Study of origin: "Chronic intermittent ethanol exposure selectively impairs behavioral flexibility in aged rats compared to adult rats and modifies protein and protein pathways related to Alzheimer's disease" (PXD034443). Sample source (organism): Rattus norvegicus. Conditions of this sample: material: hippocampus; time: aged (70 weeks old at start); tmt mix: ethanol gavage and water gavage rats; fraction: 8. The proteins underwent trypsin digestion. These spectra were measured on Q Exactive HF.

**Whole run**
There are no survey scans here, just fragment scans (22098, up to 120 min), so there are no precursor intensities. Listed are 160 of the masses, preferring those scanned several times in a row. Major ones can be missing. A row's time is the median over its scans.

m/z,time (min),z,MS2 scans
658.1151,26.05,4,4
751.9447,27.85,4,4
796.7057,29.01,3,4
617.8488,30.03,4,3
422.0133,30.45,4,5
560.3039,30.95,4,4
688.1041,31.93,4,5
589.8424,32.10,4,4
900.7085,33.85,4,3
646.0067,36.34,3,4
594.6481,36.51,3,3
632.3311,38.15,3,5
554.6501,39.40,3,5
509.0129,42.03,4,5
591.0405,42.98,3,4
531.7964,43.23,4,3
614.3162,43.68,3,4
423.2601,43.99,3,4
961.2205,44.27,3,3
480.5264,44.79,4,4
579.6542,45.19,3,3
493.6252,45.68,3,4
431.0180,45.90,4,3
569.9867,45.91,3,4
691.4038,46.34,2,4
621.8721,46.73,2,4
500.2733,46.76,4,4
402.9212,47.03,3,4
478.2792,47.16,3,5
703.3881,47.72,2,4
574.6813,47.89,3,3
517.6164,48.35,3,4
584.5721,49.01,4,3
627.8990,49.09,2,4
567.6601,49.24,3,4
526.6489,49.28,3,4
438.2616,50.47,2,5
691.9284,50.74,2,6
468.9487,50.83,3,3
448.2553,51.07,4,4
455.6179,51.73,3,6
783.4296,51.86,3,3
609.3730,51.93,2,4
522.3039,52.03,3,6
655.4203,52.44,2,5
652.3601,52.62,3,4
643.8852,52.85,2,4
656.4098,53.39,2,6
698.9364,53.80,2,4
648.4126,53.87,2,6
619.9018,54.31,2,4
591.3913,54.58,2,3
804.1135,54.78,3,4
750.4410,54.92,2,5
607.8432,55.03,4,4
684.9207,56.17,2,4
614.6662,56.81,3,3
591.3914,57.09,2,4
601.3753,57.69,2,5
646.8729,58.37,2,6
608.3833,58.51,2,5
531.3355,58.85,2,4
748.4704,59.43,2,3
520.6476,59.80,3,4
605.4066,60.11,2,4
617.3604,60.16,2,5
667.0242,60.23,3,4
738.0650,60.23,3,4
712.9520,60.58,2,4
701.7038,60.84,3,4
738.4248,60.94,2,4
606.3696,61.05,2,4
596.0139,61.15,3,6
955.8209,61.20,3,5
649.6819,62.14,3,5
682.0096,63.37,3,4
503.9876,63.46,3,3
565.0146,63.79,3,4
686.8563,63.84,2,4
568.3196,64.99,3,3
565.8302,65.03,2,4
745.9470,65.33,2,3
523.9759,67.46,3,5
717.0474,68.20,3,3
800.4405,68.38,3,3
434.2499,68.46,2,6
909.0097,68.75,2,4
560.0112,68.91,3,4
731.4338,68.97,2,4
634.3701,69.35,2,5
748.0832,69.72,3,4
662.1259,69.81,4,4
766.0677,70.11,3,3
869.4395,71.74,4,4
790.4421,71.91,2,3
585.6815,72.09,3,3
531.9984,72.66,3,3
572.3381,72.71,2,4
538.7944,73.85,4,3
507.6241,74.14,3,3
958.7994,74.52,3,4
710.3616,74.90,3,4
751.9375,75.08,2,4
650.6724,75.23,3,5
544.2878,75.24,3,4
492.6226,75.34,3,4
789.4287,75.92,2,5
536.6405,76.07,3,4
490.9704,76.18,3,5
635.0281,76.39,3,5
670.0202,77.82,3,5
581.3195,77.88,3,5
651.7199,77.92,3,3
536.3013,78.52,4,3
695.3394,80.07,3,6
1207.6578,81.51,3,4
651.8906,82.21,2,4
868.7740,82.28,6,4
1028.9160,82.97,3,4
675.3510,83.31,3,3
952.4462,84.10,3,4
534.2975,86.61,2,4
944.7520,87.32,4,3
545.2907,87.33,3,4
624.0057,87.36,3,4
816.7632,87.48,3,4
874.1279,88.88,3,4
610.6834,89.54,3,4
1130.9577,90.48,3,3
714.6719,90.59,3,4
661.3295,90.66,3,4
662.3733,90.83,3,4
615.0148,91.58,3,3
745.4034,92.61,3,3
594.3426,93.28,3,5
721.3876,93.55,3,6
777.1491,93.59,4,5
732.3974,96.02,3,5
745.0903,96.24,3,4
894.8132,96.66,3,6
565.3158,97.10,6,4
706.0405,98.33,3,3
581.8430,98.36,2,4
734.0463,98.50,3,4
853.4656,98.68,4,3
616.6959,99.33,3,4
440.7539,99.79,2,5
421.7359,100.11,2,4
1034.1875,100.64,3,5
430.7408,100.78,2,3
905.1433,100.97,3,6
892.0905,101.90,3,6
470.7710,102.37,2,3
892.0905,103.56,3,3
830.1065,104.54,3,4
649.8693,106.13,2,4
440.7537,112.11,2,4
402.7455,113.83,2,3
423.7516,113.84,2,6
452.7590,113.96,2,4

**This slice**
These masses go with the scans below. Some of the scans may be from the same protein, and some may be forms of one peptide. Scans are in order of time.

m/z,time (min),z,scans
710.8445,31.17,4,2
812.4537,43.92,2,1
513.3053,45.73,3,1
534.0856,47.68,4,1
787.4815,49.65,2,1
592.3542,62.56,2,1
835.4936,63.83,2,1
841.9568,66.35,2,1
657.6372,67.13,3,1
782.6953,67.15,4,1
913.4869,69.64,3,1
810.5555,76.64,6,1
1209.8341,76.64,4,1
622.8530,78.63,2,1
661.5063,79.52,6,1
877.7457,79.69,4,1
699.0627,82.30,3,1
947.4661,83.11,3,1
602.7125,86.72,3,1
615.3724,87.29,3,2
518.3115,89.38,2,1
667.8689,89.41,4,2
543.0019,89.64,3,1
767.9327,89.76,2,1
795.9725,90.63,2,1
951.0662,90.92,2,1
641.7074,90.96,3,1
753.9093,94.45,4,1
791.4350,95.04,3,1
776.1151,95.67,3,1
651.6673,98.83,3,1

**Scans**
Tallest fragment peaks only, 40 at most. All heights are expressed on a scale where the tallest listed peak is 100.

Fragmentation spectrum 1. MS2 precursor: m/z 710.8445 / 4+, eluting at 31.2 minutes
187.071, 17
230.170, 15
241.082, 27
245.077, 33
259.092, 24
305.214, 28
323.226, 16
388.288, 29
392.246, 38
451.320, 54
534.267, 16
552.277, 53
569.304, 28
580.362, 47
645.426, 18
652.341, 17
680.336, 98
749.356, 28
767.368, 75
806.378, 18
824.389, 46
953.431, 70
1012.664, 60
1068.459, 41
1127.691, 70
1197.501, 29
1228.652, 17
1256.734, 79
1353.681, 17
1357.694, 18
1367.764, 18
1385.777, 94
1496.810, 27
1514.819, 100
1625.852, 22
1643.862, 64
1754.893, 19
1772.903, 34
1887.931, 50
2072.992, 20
Candidate: (+304.21)-SC(+57.02)QSGEDEEEEEDK(+304.21)EK(+304.21) - almost certain
Peak annotations: y(1)+ at 451.320; y(2)+ at 580.362; y(3)+ at 1012.664; y(4)+ at 1127.691; y(5)+ at 1256.734; y(6)+ at 1385.777; y(7)+ at 1514.819; y(8)+ at 1643.862; y(9)+ at 1772.903; y(10)+ at 1887.931; b(1)+ at 392.246; b(2)+ at 552.277; b(3)+ at 680.336; b(4)+ at 767.368; b(5)+ at 824.389; b(6)+ at 953.431; b(7)+ at 1068.459; b(8)+ at 1197.501; y(6)-H2O+ at 1367.764; y(7)-H2O+ at 1496.810; y(8)-H2O+ at 1625.852; y(9)-H2O+ at 1754.893; b(2)-H2O+ at 534.267; b(4)-H2O+ at 749.356; b(5)-H2O+ at 806.378; a(3)+ at 652.341; int. GE at 187.071; int. EE-H2O at 241.082; int. ED at 245.077; int. EE at 259.092; intact tag at 305.214

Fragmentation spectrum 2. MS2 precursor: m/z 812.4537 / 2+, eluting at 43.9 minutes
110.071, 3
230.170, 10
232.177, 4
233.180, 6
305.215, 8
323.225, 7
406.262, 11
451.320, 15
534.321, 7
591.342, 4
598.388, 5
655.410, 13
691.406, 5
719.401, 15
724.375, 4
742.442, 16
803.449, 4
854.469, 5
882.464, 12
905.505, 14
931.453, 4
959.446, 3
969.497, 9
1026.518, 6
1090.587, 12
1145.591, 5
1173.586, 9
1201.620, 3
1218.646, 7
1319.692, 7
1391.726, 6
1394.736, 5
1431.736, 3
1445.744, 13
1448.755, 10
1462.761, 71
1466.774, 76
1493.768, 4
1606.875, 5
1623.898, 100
Candidate: (+304.21)-TQGQYSGFK(+304.21) - almost certain
Peak annotations: y(1)+ at 451.320; y(2)+ at 598.388; y(3)+ at 655.410; y(4)+ at 742.442; y(5)+ at 905.505; y(7)+ at 1090.587; y(8)+ at 1218.646; b(1)+ at 406.262; b(2)+ at 534.321; b(3)+ at 591.342; b(4)+ at 719.401; b(5)+ at 882.464; b(6)+ at 969.497; b(7)+ at 1026.518; b(8)+ at 1173.586; y(8)-NH3+ at 1201.620; a(4)+ at 691.406; a(5)+ at 854.469; a(8)+ at 1145.591; prec-H2O++ at 803.449; prec+ at 1623.898; intact tag at 305.215

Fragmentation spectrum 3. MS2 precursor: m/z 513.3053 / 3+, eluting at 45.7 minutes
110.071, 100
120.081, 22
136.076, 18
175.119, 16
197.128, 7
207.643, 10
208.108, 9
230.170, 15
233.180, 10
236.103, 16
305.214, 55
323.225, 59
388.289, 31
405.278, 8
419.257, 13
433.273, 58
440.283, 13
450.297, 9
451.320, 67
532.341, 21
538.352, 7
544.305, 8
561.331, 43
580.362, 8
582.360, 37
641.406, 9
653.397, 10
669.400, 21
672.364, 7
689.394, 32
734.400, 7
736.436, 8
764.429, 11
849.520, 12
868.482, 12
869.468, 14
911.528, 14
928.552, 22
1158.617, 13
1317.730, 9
Candidate: (+304.21)-QQQLT(-18.01)AMK(+304.21) - highly likely
Peak annotations: y(1)+ at 451.320; y(2)+ at 582.360; y(3)+ at 653.397; y(4)+ at 736.436; y(5)+ at 849.520; b(1)+ at 433.273; b(2)+ at 561.331; b(3)+ at 689.394; b(2)-NH3+ at 544.305; b(3)-NH3+ at 672.364; b(5)-NH3+ at 868.482; a(1)+ at 405.278; intact tag at 305.214

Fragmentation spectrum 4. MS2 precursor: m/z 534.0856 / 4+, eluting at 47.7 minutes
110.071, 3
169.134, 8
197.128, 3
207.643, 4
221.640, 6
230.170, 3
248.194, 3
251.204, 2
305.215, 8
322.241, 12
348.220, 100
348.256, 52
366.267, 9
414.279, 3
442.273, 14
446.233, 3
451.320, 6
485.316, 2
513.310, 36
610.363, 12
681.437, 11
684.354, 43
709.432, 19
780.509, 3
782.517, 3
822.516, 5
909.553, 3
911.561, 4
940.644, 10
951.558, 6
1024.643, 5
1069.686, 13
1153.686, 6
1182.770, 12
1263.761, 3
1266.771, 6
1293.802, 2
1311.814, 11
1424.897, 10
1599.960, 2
Candidate: (+304.21)-HAPVLELEGK(+304.21)K(+304.21) - almost certain
Peak annotations: y(1)+ at 451.320; y(3)+ at 940.644; y(4)+ at 1069.686; y(5)+ at 1182.770; y(6)+ at 1311.814; y(7)+ at 1424.897; b(1)+ at 442.273; b(1)++ at 221.640; b(2)+ at 513.310; b(3)+ at 610.363; b(4)+ at 709.432; b(5)+ at 822.516; b(6)+ at 951.558; y(6)-H2O+ at 1293.802; a(1)+ at 414.279; a(2)+ at 485.316; a(4)+ at 681.437; H immonium at 110.071; intact tag at 305.215

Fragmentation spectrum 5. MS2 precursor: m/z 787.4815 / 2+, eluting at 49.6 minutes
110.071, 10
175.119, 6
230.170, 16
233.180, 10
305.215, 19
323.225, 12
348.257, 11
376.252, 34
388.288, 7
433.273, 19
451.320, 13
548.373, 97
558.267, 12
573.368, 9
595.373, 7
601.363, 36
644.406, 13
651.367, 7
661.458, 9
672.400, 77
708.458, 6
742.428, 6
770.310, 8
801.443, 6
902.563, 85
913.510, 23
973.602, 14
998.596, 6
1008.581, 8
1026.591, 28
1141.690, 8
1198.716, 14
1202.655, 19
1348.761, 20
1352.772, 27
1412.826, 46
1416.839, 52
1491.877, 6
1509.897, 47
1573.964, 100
Candidate: (+304.21)-AGPAAPGSLPK(+304.21) - almost certain
Peak annotations: y(1)+ at 451.320; y(2)+ at 548.373; y(3)+ at 661.458; y(6)+ at 902.563; y(7)+ at 973.602; y(9)+ at 1141.690; y(10)+ at 1198.716; b(1)+ at 376.252; b(2)+ at 433.273; b(4)+ at 601.363; b(5)+ at 672.400; b(8)+ at 913.510; b(9)+ at 1026.591; b(9)-H2O+ at 1008.581; a(1)+ at 348.257; a(4)+ at 573.368; a(5)+ at 644.406; a(9)+ at 998.596; prec+ at 1573.964; intact tag at 305.215

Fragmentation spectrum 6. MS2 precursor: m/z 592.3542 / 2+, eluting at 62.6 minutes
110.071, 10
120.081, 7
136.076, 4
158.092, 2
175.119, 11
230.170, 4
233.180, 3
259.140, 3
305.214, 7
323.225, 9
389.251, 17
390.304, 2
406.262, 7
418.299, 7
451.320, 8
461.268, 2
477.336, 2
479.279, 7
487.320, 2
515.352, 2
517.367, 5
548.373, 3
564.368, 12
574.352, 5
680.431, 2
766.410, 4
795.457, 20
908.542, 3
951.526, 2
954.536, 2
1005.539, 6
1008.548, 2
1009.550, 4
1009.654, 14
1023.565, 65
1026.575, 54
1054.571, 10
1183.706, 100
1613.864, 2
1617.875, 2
Candidate: (+304.21)-LVYDITR - almost certain
Peak annotations: y(1)+ at 175.119; y(3)+ at 389.251; y(6)+ at 766.410; b(1)+ at 418.299; b(2)+ at 517.367; b(3)+ at 680.431; b(4)+ at 795.457; b(5)+ at 908.542; y(1)-NH3+ at 158.092; y(2)-NH3+ at 259.140; a(1)+ at 390.304; prec+ at 1183.706; Y immonium at 136.076; intact tag at 305.214

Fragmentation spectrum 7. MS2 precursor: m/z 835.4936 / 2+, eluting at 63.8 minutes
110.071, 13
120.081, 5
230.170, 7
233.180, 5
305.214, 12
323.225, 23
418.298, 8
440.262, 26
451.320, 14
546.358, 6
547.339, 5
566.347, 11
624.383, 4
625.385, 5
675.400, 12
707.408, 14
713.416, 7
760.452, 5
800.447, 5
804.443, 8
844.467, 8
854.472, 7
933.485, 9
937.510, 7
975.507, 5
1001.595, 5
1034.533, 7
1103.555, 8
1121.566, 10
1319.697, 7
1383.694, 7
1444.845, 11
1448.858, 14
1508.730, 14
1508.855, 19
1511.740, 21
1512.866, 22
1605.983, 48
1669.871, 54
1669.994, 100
Candidate: (+304.21)-LEVNLQAM(+15.99)K(+304.21) - highly likely; or (+304.21)-LEVNM(+15.99)QALK(+304.21) - less likely
More than one sequence is compatible with the scan.
Peak annotations, taking the likeliest candidate: y(1)+ at 451.320; b(1)+ at 418.298; b(2)+ at 547.339; b(4)+ at 760.452; b(6)+ at 1001.595; intact tag at 305.214
Another precursor seems to contribute: (+304.21)-QLEEETSPDGIM(+15.99)TEALPPAR, 3+, precursor 835.42. Ions: y(4)+ at 440.262; b(2)+ at 546.358; y(6)+ at 624.383; b(3)+ at 675.400; b(4)+ at 804.443; y(8)+ at 854.472; b(5)+ at 933.485; b(6)+ at 1034.533; b(7)+ at 1121.566; y(13)+ at 1383.694

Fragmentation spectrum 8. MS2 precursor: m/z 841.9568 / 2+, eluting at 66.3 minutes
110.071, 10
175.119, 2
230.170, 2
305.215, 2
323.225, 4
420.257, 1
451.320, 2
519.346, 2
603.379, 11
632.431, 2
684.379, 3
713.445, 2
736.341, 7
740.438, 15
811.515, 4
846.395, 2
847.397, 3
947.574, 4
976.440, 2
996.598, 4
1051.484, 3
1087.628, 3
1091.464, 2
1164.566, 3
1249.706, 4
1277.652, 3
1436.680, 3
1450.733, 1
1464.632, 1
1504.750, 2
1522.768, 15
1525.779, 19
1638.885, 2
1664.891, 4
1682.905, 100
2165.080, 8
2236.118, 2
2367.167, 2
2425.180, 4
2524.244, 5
Candidate: (+304.21)-TIISLDTSQMNR - highly likely
Peak annotations: y(1)+ at 175.119; y(6)+ at 736.341; y(9)+ at 1051.484; y(10)+ at 1164.566; y(11)+ at 1277.652; b(2)+ at 519.346; b(3)+ at 632.431; b(6)+ at 947.574; prec+ at 1682.905; intact tag at 305.215

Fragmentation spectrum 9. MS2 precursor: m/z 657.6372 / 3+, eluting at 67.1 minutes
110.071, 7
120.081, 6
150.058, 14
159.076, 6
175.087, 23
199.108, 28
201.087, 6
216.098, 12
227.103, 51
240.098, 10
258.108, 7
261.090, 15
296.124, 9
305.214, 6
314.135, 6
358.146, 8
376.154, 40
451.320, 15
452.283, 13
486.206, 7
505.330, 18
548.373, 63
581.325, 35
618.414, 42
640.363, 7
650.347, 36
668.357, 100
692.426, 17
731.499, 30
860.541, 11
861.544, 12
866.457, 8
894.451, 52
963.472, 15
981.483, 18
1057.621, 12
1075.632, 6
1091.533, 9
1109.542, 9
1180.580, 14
Candidate: (+304.21)-FESPESQASAEQPEM - almost certain
Peak annotations: y(1)+ at 150.058; y(3)+ at 376.154; b(1)+ at 452.283; b(2)+ at 581.325; b(3)+ at 668.357; b(5)+ at 894.451; b(6)+ at 981.483; b(7)+ at 1109.542; b(8)+ at 1180.580; y(2)-H2O+ at 261.090; y(3)-H2O+ at 358.146; y(4)-H2O+ at 486.206; b(3)-H2O+ at 650.347; b(6)-H2O+ at 963.472; b(7)-H2O+ at 1091.533; a(3)+ at 640.363; a(5)+ at 866.457; int. AS at 159.076; int. PE-CO at 199.108; int. AE at 201.087; int. SQ at 216.098; int. PE at 227.103; int. EQ-H2O at 240.098; int. EQ at 258.108; int. ESP-H2O at 296.124; int. ESP at 314.135; F immonium at 120.081; intact tag at 305.214

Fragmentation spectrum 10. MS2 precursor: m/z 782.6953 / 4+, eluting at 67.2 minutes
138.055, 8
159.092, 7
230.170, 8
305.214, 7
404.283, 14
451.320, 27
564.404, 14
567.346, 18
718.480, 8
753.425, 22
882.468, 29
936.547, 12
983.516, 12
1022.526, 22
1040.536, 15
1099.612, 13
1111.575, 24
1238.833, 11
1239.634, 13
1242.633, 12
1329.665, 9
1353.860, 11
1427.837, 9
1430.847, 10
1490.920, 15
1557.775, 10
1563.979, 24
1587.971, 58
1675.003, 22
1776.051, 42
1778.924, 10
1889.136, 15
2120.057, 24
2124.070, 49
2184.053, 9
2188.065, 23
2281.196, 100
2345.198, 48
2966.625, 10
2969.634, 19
Candidate: (+304.21)-VYWETGAQITSPHDK(+304.21)EILK(+304.21) - almost certain
Peak annotations: y(1)+ at 451.320; y(2)+ at 564.404; y(5)+ at 1238.833; y(6)+ at 1353.860; y(7)+ at 1490.920; y(8)+ at 1587.971; y(9)+ at 1675.003; y(10)+ at 1776.051; y(11)+ at 1889.136; b(1)+ at 404.283; b(2)+ at 567.346; b(3)+ at 753.425; b(4)+ at 882.468; b(5)+ at 983.516; b(6)+ at 1040.536; b(7)+ at 1111.575; b(8)+ at 1239.634; b(6)-H2O+ at 1022.526; W immonium at 159.092; intact tag at 305.214

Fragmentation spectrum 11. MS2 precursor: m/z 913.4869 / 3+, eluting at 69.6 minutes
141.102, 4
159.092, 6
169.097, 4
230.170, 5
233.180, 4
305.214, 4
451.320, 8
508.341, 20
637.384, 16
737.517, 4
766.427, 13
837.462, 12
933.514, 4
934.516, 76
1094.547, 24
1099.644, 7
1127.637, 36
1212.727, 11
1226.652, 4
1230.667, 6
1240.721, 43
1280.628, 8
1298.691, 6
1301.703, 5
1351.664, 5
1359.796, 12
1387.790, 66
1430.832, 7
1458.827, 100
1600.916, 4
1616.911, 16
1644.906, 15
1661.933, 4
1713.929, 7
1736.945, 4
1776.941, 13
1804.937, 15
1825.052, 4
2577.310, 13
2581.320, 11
Candidate: (+304.21)-K(+304.21)TC(+57.02)EIFAWC(+57.02)PAEEGK(+304.21) - almost certain
Peak annotations: y(1)+ at 451.320; y(2)+ at 508.341; y(3)+ at 637.384; y(4)+ at 766.427; y(5)+ at 837.462; y(6)+ at 934.516; y(7)+ at 1094.547; y(8)+ at 1280.628; y(9)+ at 1351.664; b(1)+ at 737.517; b(4)+ at 1127.637; b(5)+ at 1240.721; b(6)+ at 1387.790; b(7)+ at 1458.827; b(8)+ at 1644.906; b(9)+ at 1804.937; a(4)+ at 1099.644; a(5)+ at 1212.727; a(6)+ at 1359.796; a(7)+ at 1430.832; a(8)+ at 1616.911; a(9)+ at 1776.941; int. PA-CO at 141.102; int. PA at 169.097; W immonium at 159.092; intact tag at 305.214

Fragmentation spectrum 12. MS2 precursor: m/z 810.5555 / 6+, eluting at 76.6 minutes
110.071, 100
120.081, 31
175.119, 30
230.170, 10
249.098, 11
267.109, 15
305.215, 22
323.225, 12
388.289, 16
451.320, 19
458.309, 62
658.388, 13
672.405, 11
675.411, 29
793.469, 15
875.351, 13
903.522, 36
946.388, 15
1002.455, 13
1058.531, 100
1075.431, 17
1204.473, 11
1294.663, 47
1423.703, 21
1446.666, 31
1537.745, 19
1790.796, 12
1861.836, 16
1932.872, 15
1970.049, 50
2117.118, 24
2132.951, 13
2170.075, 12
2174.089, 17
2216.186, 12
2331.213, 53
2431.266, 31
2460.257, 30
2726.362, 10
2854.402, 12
Candidate: (+304.21)-RVDIDEFDENK(+304.21)FVDEHEEAAAASGEPGPDPC(+57.02)EVDGLLR plus a sodium ion in place of a proton (+21.982 Da), site not determined - highly likely
Peak annotations: y(1)+ at 175.119; y(4)+ at 458.309; y(6)+ at 672.405; y(9)+ at 1058.531; y(13)+ at 1446.666; y(17)+ at 1790.796; y(18)+ at 1861.836; y(19)+ at 1932.872; y(20)++ at 1002.455; y(21)+ at 2132.951; b(3)+ at 675.411; b(5)+ at 903.522; b(8)+ at 1294.663; b(9)+ at 1423.703; b(10)+ at 1537.745; b(11)+ at 1970.049; b(12)+ at 2117.118; b(13)+ at 2216.186; b(14)+ at 2331.213; b(15)+ at 2460.257; b(17)+ at 2726.362; b(3)-NH3+ at 658.388; int. EH-H2O at 249.098; int. EH at 267.109; H immonium at 110.071; F immonium at 120.081; intact tag at 305.215

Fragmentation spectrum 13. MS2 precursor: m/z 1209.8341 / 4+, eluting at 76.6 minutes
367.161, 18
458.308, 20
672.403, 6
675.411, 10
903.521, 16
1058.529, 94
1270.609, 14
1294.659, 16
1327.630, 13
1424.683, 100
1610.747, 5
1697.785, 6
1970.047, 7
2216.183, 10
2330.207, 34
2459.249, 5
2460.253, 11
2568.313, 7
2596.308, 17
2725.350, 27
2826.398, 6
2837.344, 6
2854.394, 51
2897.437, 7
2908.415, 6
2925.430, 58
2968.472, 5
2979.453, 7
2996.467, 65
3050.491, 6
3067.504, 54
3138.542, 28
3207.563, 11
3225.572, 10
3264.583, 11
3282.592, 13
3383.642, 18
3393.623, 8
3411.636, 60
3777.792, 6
Compared with scan 12, this peptide measures about 21.98 Da lighter. Shared peaks include that scan's b(5)+, b(8)+, b(11)+, b(13)+, b(15)+, y(4)+, y(6)+ and y(9)+. Moved by the same mass: that scan's y(13)+ to 1424.683.
Candidate: (+304.21)-RVDIDEFDENK(+304.21)FVDEHEEAAAASGEPGPDPC(+57.02)EVDGLLR - highly likely
Peak annotations: y(4)+ at 458.308; y(6)+ at 672.403; y(9)+ at 1058.529; y(11)+ at 1270.609; y(12)+ at 1327.630; y(13)+ at 1424.683; y(15)+ at 1610.747; y(16)+ at 1697.785; b(3)+ at 675.411; b(5)+ at 903.521; b(8)+ at 1294.659; b(11)+ at 1970.047; b(13)+ at 2216.183; b(15)+ at 2460.253; b(19)-H2O+ at 2908.415; b(20)-H2O+ at 2979.453; b(21)-H2O+ at 3050.491; int. PGPD at 367.161

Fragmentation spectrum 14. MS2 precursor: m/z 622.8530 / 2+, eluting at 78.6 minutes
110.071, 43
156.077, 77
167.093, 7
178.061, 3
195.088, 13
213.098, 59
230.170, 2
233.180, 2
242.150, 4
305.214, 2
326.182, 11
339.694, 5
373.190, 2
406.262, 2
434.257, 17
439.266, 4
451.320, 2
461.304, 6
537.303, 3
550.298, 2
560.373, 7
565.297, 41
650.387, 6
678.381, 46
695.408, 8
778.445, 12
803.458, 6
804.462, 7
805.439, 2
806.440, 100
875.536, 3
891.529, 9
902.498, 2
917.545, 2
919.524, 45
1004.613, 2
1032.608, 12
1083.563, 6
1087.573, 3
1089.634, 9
Candidate: (+304.21)-EMLQLLGH - almost certain
Peak annotations: y(1)+ at 156.077; y(2)+ at 213.098; y(3)+ at 326.182; y(4)+ at 439.266; b(1)+ at 434.257; b(2)+ at 565.297; b(3)+ at 678.381; b(4)+ at 806.440; b(5)+ at 919.524; b(6)+ at 1032.608; b(7)+ at 1089.634; y(2)-H2O+ at 195.088; y(5)-NH3+ at 550.298; b(5)-NH3+ at 902.498; a(1)+ at 406.262; a(2)+ at 537.303; a(3)+ at 650.387; a(4)+ at 778.445; a(5)+ at 891.529; a(6)+ at 1004.613; int. LQ at 242.150; int. MLQ at 373.190; H immonium at 110.071; intact tag at 305.214

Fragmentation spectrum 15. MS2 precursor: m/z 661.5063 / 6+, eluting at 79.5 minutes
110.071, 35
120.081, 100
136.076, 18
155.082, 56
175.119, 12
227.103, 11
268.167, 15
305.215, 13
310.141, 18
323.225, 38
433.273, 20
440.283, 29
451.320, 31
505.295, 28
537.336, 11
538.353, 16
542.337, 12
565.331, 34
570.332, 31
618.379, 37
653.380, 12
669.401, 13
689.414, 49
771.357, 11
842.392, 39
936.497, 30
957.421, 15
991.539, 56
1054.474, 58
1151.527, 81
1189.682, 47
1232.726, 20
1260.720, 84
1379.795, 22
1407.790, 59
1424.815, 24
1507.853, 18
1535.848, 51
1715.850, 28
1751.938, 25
Candidate: (+304.21)-AELAPETTETPVETPETVQATDLSVNPGEDSK(+304.21) - about even
Peak annotations: y(1)+ at 451.320; y(2)+ at 538.353; y(3)+ at 653.380; y(6)+ at 936.497; b(2)+ at 505.295; b(3)+ at 618.379; b(4)+ at 689.414; intact tag at 305.215

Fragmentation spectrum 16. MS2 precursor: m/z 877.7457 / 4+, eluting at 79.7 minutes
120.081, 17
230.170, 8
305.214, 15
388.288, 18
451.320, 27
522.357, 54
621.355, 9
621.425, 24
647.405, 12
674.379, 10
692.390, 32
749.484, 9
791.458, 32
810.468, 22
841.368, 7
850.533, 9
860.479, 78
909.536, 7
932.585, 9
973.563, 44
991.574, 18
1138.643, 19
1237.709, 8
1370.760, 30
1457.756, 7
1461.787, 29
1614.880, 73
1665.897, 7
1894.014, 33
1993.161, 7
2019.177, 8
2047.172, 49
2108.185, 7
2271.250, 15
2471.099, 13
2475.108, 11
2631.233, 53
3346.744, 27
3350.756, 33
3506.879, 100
Candidate: (+304.21)-ATGSAVSIFVYDVK(+304.21)PGAEEQTQVAK(+304.21) - almost certain
Peak annotations: y(1)+ at 451.320; y(2)+ at 522.357; y(3)+ at 621.425; y(4)+ at 749.484; y(5)+ at 850.533; y(11)+ at 1461.787; y(13)+ at 1993.161; y(14)+ at 2108.185; y(15)+ at 2271.250; b(4)+ at 621.355; b(5)+ at 692.390; b(6)+ at 791.458; b(8)+ at 991.574; b(9)+ at 1138.643; b(10)+ at 1237.709; b(13)+ at 1614.880; b(14)+ at 2047.172; b(5)-H2O+ at 674.379; b(7)-H2O+ at 860.479; b(8)-H2O+ at 973.563; a(14)+ at 2019.177; int. DVK(+304.21) at 647.405; int. YDVK(+304.21) at 810.468; F immonium at 120.081; intact tag at 305.214

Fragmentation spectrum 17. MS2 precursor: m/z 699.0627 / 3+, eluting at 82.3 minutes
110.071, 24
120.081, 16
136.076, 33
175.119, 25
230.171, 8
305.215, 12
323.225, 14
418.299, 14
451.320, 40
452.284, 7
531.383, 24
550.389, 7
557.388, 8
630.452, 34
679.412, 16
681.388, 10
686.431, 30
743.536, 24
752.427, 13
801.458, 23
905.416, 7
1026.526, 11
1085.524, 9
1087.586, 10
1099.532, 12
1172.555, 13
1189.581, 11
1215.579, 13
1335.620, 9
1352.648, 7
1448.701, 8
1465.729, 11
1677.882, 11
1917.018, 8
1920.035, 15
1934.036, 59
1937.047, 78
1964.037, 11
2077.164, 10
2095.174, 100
Candidate: (+304.21)-LLVLYSGEDDELLRR - almost certain
Peak annotations: y(1)+ at 175.119; y(4)+ at 557.388; y(5)+ at 686.431; y(6)+ at 801.458; y(10)+ at 1189.581; y(11)+ at 1352.648; y(12)+ at 1465.729; y(14)+ at 1677.882; b(1)+ at 418.299; b(2)+ at 531.383; b(3)+ at 630.452; b(4)+ at 743.536; y(9)-NH3+ at 1085.524; y(10)-NH3+ at 1172.555; y(11)-NH3+ at 1335.620; y(12)-NH3+ at 1448.701; prec+ at 2095.174; Y immonium at 136.076; intact tag at 305.215

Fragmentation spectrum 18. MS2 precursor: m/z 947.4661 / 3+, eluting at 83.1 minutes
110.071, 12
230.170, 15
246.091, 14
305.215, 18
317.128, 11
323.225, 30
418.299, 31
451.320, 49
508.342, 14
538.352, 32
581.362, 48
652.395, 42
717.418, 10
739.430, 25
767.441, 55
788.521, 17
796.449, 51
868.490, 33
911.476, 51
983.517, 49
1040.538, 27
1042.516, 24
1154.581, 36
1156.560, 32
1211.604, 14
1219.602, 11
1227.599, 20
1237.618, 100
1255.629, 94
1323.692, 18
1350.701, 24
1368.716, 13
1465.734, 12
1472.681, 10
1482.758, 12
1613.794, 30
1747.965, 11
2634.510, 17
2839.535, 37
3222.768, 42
Candidate: (+304.21)-LYWTDGNTINMANMDGSNSK(+304.21) - almost certain
Peak annotations: y(1)+ at 451.320; y(2)+ at 538.352; y(3)+ at 652.395; y(4)+ at 739.430; y(5)+ at 796.449; y(6)+ at 911.476; y(7)+ at 1042.516; y(8)+ at 1156.560; y(9)+ at 1227.599; y(11)+ at 1472.681; b(1)+ at 418.299; b(2)+ at 581.362; b(3)+ at 767.441; b(4)+ at 868.490; b(5)+ at 983.517; b(6)+ at 1040.538; b(7)+ at 1154.581; b(8)+ at 1255.629; b(9)+ at 1368.716; b(10)+ at 1482.758; b(11)+ at 1613.794; b(8)-H2O+ at 1237.618; b(9)-H2O+ at 1350.701; b(10)-NH3+ at 1465.734; int. NM at 246.091; int. NMA at 317.128; intact tag at 305.215

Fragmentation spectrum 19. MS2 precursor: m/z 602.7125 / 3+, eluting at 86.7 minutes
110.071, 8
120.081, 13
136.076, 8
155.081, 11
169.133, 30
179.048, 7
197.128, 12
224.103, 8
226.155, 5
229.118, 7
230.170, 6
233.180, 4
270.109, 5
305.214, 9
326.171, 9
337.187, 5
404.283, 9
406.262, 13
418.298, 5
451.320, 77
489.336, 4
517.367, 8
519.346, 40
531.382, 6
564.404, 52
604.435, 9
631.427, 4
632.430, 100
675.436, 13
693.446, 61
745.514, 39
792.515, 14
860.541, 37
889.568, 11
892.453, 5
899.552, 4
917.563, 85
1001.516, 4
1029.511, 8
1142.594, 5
Candidate: (+304.21)-TLLIDGPVELK(+304.21) - almost certain
Peak annotations: y(1)+ at 451.320; y(2)+ at 564.404; y(3)+ at 693.446; y(4)+ at 792.515; y(5)+ at 889.568; b(1)+ at 406.262; b(2)+ at 519.346; b(3)+ at 632.430; b(4)+ at 745.514; b(5)+ at 860.541; b(6)+ at 917.563; y(3)-H2O+ at 675.436; b(6)-H2O+ at 899.552; a(3)+ at 604.435; int. GP at 155.081; int. PV-CO at 169.133; int. PV at 197.128; int. ID at 229.118; int. DGP at 270.109; int. PVE at 326.171; intact tag at 305.214

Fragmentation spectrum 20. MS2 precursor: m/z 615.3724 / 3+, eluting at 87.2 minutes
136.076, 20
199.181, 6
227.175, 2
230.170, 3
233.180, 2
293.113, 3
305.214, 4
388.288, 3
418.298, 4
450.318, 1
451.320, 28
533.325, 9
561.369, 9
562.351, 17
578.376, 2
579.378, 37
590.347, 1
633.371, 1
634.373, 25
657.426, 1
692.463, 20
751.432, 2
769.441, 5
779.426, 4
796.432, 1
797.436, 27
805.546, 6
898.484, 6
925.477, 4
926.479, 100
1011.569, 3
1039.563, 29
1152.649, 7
Candidate: (+304.21)-LDTYEILIQK(+304.21) - almost certain
Peak annotations: y(1)+ at 451.320; y(2)+ at 579.378; y(3)+ at 692.463; y(4)+ at 805.546; b(1)+ at 418.298; b(2)+ at 533.325; b(3)+ at 634.373; b(4)+ at 797.436; b(5)+ at 926.479; b(6)+ at 1039.563; b(7)+ at 1152.649; y(2)-H2O+ at 561.369; y(2)-NH3+ at 562.351; b(4)-H2O+ at 779.426; a(4)+ at 769.441; a(5)+ at 898.484; a(6)+ at 1011.569; int. IL-CO at 199.181; int. IL at 227.175; int. YE at 293.113; Y immonium at 136.076; intact tag at 305.214

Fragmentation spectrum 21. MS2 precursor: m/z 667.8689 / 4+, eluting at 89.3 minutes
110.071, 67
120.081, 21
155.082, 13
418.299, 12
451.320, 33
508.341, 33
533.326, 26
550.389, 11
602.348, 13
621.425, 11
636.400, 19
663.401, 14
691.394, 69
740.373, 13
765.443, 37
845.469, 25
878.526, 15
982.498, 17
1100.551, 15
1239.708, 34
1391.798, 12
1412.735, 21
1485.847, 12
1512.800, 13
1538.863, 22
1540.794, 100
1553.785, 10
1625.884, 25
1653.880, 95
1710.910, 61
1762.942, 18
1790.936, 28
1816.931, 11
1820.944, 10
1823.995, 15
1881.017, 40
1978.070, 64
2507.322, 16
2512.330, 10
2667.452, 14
Candidate: no confident match

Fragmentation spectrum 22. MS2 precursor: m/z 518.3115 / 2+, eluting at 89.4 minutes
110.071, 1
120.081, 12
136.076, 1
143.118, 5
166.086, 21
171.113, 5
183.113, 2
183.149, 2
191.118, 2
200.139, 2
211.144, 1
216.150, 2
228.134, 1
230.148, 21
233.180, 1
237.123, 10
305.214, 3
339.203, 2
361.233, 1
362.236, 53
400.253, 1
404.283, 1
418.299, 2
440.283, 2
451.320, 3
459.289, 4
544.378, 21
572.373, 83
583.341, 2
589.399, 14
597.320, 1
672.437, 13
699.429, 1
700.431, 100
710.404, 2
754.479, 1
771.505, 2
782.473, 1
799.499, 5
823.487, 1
Candidate: (+304.21)-GPLQVAF - almost certain
Peak annotations: y(1)+ at 166.086; y(2)+ at 237.123; b(1)+ at 362.236; b(2)+ at 459.289; b(3)+ at 572.373; b(4)+ at 700.431; b(5)+ at 799.499; b(5)-NH3+ at 782.473; a(3)+ at 544.378; a(4)+ at 672.437; a(5)+ at 771.505; int. VA-CO at 143.118; int. VA at 171.113; int. PL-CO at 183.149; int. QV-CO at 200.139; int. PL at 211.144; int. QV at 228.134; int. PLQ at 339.203; F immonium at 120.081; intact tag at 305.214

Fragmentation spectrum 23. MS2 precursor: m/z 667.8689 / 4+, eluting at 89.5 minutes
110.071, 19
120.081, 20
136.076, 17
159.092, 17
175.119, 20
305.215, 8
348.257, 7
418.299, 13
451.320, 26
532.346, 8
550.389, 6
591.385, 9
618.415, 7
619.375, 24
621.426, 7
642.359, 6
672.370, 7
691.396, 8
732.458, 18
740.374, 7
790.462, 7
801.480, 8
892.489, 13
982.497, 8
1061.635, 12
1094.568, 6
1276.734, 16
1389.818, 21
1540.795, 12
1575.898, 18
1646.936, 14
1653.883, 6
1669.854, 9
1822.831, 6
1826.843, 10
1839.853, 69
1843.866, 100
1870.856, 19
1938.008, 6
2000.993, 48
Candidate: (+304.21)-IDSAPGLGDFLQLHIEQGK(+304.21) and a sodium ion in place of a proton (+21.982 Da), position not fixed by the fragments - about even
Peak annotations: y(1)+ at 451.320; b(1)+ at 418.299; b(4)+ at 691.396; b(12)+ at 1540.795; b(13)+ at 1653.883; y(3)-NH3+ at 619.375; H immonium at 110.071; F immonium at 120.081; intact tag at 305.215

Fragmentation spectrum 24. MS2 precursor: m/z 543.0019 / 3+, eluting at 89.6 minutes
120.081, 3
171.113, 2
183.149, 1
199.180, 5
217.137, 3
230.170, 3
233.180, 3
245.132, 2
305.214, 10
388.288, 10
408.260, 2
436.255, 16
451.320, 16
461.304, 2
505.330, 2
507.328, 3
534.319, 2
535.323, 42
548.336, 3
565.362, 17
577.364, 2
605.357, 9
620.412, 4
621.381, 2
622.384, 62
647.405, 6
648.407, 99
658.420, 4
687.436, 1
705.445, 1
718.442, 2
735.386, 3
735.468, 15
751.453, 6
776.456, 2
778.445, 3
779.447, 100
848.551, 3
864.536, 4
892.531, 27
Candidate: (+304.21)-MVIMLIGNK(+304.21) - almost certain
Peak annotations: y(1)+ at 451.320; y(2)+ at 565.362; y(3)+ at 622.384; y(4)+ at 735.468; y(5)+ at 848.551; b(1)+ at 436.255; b(2)+ at 535.323; b(3)+ at 648.407; b(4)+ at 779.447; b(5)+ at 892.531; y(2)-NH3+ at 548.336; y(3)-NH3+ at 605.357; y(4)-NH3+ at 718.442; a(1)+ at 408.260; a(2)+ at 507.328; a(3)+ at 620.412; a(4)+ at 751.453; a(5)+ at 864.536; int. IG at 171.113; int. IM-CO at 217.137; int. IM at 245.132; intact tag at 305.214

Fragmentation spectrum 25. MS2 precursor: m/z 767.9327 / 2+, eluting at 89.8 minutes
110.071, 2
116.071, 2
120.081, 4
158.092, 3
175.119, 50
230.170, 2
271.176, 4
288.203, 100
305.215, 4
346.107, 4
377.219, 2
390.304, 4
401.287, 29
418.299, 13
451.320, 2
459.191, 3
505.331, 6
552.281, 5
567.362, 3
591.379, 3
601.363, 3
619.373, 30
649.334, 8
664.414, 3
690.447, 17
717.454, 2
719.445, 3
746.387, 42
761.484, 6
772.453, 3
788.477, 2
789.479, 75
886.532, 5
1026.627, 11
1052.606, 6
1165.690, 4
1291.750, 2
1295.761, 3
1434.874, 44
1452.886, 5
Candidate: (+304.21)-LSNVAPPC(+47.98)ILR - highly likely
Peak annotations: y(1)+ at 175.119; y(2)+ at 288.203; y(3)+ at 401.287; y(4)+ at 552.281; y(5)+ at 649.334; y(6)+ at 746.387; b(1)+ at 418.299; b(2)+ at 505.331; b(3)+ at 619.373; b(5)+ at 789.479; b(6)+ at 886.532; y(1)-NH3+ at 158.092; y(2)-NH3+ at 271.176; b(3)-H2O+ at 601.363; b(5)-NH3+ at 772.453; a(1)+ at 390.304; a(3)+ at 591.379; a(5)+ at 761.484; int. PPC(+47.98) at 346.107; int. PPC(+47.98)I at 459.191; intact tag at 305.215

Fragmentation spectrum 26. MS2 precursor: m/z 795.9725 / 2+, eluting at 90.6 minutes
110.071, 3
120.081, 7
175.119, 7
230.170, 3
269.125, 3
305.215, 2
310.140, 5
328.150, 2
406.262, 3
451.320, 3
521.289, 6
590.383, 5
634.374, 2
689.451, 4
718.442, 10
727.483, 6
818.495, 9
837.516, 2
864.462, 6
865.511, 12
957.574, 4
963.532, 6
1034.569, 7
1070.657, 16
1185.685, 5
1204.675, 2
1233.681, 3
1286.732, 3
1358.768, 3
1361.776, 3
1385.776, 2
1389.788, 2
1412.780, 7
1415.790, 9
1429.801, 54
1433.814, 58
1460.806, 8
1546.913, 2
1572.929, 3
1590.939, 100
Candidate: (+304.21)-TDITEVALGVLR - almost certain
Peak annotations: y(1)+ at 175.119; y(7)+ at 727.483; y(9)+ at 957.574; y(10)+ at 1070.657; y(11)+ at 1185.685; b(1)+ at 406.262; b(2)+ at 521.289; b(3)+ at 634.374; b(5)+ at 864.462; b(6)+ at 963.532; b(7)+ at 1034.569; b(9)+ at 1204.675; prec+ at 1590.939; intact tag at 305.215

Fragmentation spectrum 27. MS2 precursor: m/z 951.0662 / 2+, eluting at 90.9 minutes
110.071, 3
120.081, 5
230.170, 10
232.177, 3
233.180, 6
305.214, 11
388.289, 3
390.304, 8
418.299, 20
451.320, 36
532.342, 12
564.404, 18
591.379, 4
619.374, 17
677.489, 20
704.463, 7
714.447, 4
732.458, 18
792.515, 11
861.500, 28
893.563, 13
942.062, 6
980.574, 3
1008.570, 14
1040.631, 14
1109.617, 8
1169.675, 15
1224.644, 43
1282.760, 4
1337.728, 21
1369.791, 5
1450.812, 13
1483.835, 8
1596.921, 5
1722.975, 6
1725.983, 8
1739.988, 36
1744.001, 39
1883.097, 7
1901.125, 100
Candidate: (+304.21)-LNSIEFTDIIK(+304.21) - almost certain
Peak annotations: y(1)+ at 451.320; y(2)+ at 564.404; y(3)+ at 677.489; y(4)+ at 792.515; y(5)+ at 893.563; y(6)+ at 1040.631; y(7)+ at 1169.675; y(8)+ at 1282.760; y(9)+ at 1369.791; y(10)+ at 1483.835; b(1)+ at 418.299; b(2)+ at 532.342; b(3)+ at 619.374; b(4)+ at 732.458; b(5)+ at 861.500; b(6)+ at 1008.570; b(7)+ at 1109.617; b(8)+ at 1224.644; b(9)+ at 1337.728; b(10)+ at 1450.812; b(4)-H2O+ at 714.447; a(1)+ at 390.304; a(3)+ at 591.379; a(4)+ at 704.463; a(6)+ at 980.574; prec-H2O++ at 942.062; prec+ at 1901.125; F immonium at 120.081; intact tag at 305.214

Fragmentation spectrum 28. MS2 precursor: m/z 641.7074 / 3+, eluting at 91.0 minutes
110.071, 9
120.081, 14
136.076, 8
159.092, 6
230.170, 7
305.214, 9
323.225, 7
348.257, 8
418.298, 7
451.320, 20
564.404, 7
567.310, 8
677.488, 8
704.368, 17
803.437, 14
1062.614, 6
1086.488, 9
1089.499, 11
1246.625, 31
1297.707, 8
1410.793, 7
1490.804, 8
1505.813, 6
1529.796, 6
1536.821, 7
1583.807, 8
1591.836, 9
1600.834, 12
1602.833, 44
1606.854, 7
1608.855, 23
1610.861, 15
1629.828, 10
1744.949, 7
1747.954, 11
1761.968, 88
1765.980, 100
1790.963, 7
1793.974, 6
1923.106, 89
Candidate: (+304.21)-LNSIEFTDIIK(+304.21) + a sodium ion in place of a proton (+21.982 Da) (site open) - about even
Peak annotations: y(1)+ at 451.320; y(2)+ at 564.404; y(3)+ at 677.488; y(6)+ at 1062.614; y(10)+ at 1505.813; b(1)+ at 418.298; b(8)+ at 1246.625; prec+ at 1923.106; F immonium at 120.081; intact tag at 305.214

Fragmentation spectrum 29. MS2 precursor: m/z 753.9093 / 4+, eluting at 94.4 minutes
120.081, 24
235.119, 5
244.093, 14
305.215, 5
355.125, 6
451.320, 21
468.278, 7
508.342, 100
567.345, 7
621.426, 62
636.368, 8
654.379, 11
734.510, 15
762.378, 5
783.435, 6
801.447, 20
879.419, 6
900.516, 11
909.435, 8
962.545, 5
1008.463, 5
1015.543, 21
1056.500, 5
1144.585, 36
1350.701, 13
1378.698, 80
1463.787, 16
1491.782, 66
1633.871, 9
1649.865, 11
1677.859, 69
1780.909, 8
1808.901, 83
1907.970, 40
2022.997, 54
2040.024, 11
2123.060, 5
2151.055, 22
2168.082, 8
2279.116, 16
Candidate: (+304.21)-YVSFVDEPHIWMVDQQLLGK(+304.21) - almost certain
Peak annotations: y(1)+ at 451.320; y(2)+ at 508.342; y(3)+ at 621.426; y(4)+ at 734.510; b(1)+ at 468.278; b(2)+ at 567.345; b(3)+ at 654.379; b(4)+ at 801.447; b(5)+ at 900.516; b(6)+ at 1015.543; b(7)+ at 1144.585; b(9)+ at 1378.698; b(10)+ at 1491.782; b(11)+ at 1677.859; b(12)+ at 1808.901; b(13)+ at 1907.970; b(14)+ at 2022.997; b(15)+ at 2151.055; b(16)+ at 2279.116; b(3)-H2O+ at 636.368; b(4)-H2O+ at 783.435; a(9)+ at 1350.701; a(10)+ at 1463.787; a(11)+ at 1649.865; a(12)+ at 1780.909; a(15)+ at 2123.060; int. PH at 235.119; int. DQ at 244.093; F immonium at 120.081; intact tag at 305.215

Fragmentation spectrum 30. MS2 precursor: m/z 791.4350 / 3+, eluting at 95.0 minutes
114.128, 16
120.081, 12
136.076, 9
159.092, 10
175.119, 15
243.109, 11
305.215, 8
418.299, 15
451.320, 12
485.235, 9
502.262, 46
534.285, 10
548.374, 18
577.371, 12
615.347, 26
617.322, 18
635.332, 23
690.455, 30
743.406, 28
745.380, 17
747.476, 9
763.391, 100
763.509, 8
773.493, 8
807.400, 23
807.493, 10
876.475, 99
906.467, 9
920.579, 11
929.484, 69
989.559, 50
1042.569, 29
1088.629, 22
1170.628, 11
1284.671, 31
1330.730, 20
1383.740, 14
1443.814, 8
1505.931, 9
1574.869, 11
Candidate: (+304.21)-DNTQLLVNQLWQLPTER - almost certain
Peak annotations: y(1)+ at 175.119; y(4)+ at 502.262; y(5)+ at 615.347; y(6)+ at 743.406; y(7)+ at 929.484; y(8)+ at 1042.569; y(9)+ at 1170.628; y(10)+ at 1284.671; y(11)+ at 1383.740; b(2)+ at 534.285; b(3)+ at 635.332; b(4)+ at 763.391; b(5)+ at 876.475; b(6)+ at 989.559; b(7)+ at 1088.629; b(9)+ at 1330.730; b(10)+ at 1443.814; y(4)-NH3+ at 485.235; b(3)-H2O+ at 617.322; b(4)-H2O+ at 745.380; int. NQ at 243.109; W immonium at 159.092; intact tag at 305.215

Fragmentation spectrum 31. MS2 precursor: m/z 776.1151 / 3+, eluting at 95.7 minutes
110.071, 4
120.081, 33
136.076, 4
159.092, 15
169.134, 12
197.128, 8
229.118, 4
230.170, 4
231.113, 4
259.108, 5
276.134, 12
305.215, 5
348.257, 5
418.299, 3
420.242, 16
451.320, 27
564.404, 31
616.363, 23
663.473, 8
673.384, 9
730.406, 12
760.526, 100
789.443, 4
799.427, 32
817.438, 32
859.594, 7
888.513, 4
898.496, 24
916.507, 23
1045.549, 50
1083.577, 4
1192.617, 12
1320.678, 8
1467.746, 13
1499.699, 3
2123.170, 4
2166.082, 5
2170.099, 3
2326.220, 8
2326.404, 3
Candidate: (+304.21)-DPVGGSVEFQFVPVLK(+304.21) - almost certain
Peak annotations: y(1)+ at 451.320; y(2)+ at 564.404; y(3)+ at 663.473; y(4)+ at 760.526; y(5)+ at 859.594; b(1)+ at 420.242; b(3)+ at 616.363; b(4)+ at 673.384; b(5)+ at 730.406; b(6)+ at 817.438; b(7)+ at 916.507; b(8)+ at 1045.549; b(9)+ at 1192.617; b(10)+ at 1320.678; b(11)+ at 1467.746; b(6)-H2O+ at 799.427; b(7)-H2O+ at 898.496; a(6)+ at 789.443; a(7)+ at 888.513; int. PV-CO at 169.134; int. PV at 197.128; int. VE at 229.118; int. FQ at 276.134; F immonium at 120.081; intact tag at 305.215

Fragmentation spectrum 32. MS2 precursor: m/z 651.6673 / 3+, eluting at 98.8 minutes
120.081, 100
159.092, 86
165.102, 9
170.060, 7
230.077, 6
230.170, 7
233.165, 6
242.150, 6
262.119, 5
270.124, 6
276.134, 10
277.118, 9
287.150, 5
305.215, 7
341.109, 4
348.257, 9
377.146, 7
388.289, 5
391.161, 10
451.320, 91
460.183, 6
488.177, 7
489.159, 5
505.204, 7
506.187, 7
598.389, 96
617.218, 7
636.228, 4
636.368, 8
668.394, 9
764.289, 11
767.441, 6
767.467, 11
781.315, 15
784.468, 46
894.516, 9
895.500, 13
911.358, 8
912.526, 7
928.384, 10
Candidate: FQDNFEFIQWFK(+304.21) - almost certain
Peak annotations: y(1)+ at 451.320; y(2)+ at 598.389; y(3)+ at 784.468; y(4)+ at 912.526; b(2)+ at 276.134; b(3)+ at 391.161; b(4)+ at 505.204; b(6)+ at 781.315; b(7)+ at 928.384; y(3)-NH3+ at 767.441; y(4)-H2O+ at 894.516; y(4)-NH3+ at 895.500; b(4)-NH3+ at 488.177; b(6)-NH3+ at 764.289; b(7)-NH3+ at 911.358; int. DN at 230.077; int. IQ at 242.150; int. NF at 262.119; int. FE at 277.118; int. DNF at 377.146; int. DNFE at 506.187; F immonium at 120.081; W immonium at 159.092; intact tag at 305.215

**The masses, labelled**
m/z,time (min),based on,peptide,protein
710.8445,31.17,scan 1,(+304.21)-SC(+57.02)QSGEDEEEEEDK(+304.21)EK(+304.21),Ryr3
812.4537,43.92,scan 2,(+304.21)-TQGQYSGFK(+304.21),P2rx7
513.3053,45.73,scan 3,(+304.21)-QQQLT(-18.01)AMK(+304.21),Myh9
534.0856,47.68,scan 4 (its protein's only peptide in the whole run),(+304.21)-HAPVLELEGK(+304.21)K(+304.21),Cap2 (rests on one peptide)
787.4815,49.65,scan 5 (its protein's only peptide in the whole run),(+304.21)-AGPAAPGSLPK(+304.21),Abtb3 (rests on one peptide)
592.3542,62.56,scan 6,(+304.21)-LVYDITR,Rab2b
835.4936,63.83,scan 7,(+304.21)-LEVNLQAM(+15.99)K(+304.21),Myh9
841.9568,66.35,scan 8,(+304.21)-TIISLDTSQMNR,Agps
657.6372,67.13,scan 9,(+304.21)-FESPESQASAEQPEM,Vps26a
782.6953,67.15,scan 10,(+304.21)-VYWETGAQITSPHDK(+304.21)EILK(+304.21),Pgm2l1
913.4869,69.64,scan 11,(+304.21)-K(+304.21)TC(+57.02)EIFAWC(+57.02)PAEEGK(+304.21),P2rx7
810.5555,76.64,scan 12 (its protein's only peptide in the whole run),(+304.21)-RVDIDEFDENK(+304.21)FVDEHEEAAAASGEPGPDPC(+57.02)EVDGLLR + a sodium ion in place of a proton (+21.982 Da) (site open),Arpc5l (rests on one peptide)
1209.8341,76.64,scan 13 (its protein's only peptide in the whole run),(+304.21)-RVDIDEFDENK(+304.21)FVDEHEEAAAASGEPGPDPC(+57.02)EVDGLLR,Arpc5l (rests on one peptide)
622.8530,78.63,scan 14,(+304.21)-EMLQLLGH,Fdxr
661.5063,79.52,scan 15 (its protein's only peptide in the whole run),(+304.21)-AELAPETTETPVETPETVQATDLSVNPGEDSK(+304.21) (uncertain),"Prrt2, if the peptide is right (rests on one peptide)"
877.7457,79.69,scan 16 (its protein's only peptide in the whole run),(+304.21)-ATGSAVSIFVYDVK(+304.21)PGAEEQTQVAK(+304.21),Scyl1 (rests on one peptide)
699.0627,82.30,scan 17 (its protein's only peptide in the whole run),(+304.21)-LLVLYSGEDDELLRR,Unc45a (rests on one peptide)
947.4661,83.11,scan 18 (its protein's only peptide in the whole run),(+304.21)-LYWTDGNTINMANMDGSNSK(+304.21),Lrp1b (rests on one peptide)
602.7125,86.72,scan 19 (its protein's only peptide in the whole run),(+304.21)-TLLIDGPVELK(+304.21),Arhgap20 (rests on one peptide)
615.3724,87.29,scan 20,(+304.21)-LDTYEILIQK(+304.21),Tfrc
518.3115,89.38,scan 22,(+304.21)-GPLQVAF,Fdxr
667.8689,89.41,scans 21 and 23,(+304.21)-IDSAPGLGDFLQLHIEQGK(+304.21) with a sodium ion in place of a proton (+21.982 Da); the site is not settled (only a guess),"Nrxn3, if the peptide is right"
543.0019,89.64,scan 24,(+304.21)-MVIMLIGNK(+304.21),Rab2b
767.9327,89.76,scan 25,(+304.21)-LSNVAPPC(+47.98)ILR,Mapre3
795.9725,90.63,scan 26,(+304.21)-TDITEVALGVLR,Fdxr
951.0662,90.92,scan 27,(+304.21)-LNSIEFTDIIK(+304.21),Tfrc
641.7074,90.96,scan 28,"(+304.21)-LNSIEFTDIIK(+304.21), carrying a sodium ion in place of a proton (+21.982 Da) at an undetermined site (only a guess)","Tfrc, if the peptide is right"
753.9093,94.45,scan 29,(+304.21)-YVSFVDEPHIWMVDQQLLGK(+304.21),P2rx7
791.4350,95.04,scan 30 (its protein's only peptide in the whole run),(+304.21)-DNTQLLVNQLWQLPTER,Rrs1 (rests on one peptide)
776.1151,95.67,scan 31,(+304.21)-DPVGGSVEFQFVPVLK(+304.21),Ryr3
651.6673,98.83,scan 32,FQDNFEFIQWFK(+304.21),Mapre3

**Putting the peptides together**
- Scans 1 and 31: 2 peptides of Ryanodine receptor 3 (Ryr3, A0ABK0LPH6). These scans cover residues 1720-1735 and 3593-3608 of its 4875 residues.
- Scans 2, 11 and 29: 3 peptides of P2X purinoceptor 7 (P2rx7, Q64663). These scans cover residues 160-174, 400-419 and 584-592 of its 595 residues.
- Scans 3 and 7: 2 peptides of Myosin-9 (Myh9, Q62812). These scans cover residues 803-810 and 1559-1567 of its 1961 residues.
- Scans 6 and 24: 2 peptides of RAB2B, member RAS oncogene family (Rab2b, A0A8I6G3N4). These scans cover residues 94-100 and 122-130 of its 225 residues.
- Scans 14, 22 and 26: 3 peptides of NADPH:adrenodoxin oxidoreductase, mitochondrial (Fdxr, P56522). These scans cover residues 208-219, 233-239 and 487-494 of its 494 residues.
- Scans 20 and 27: 2 peptides of Transferrin receptor protein 1 (Tfrc, Q99376). These scans cover residues 137-147 and 571-580 of its 761 residues. Scan 28 may belong here too.
- Scans 25 and 32: 2 peptides of Microtubule-associated protein RP/EB family member 3 (Mapre3, Q5XIT1). These scans cover residues 101-112 and 175-185 of its 281 residues.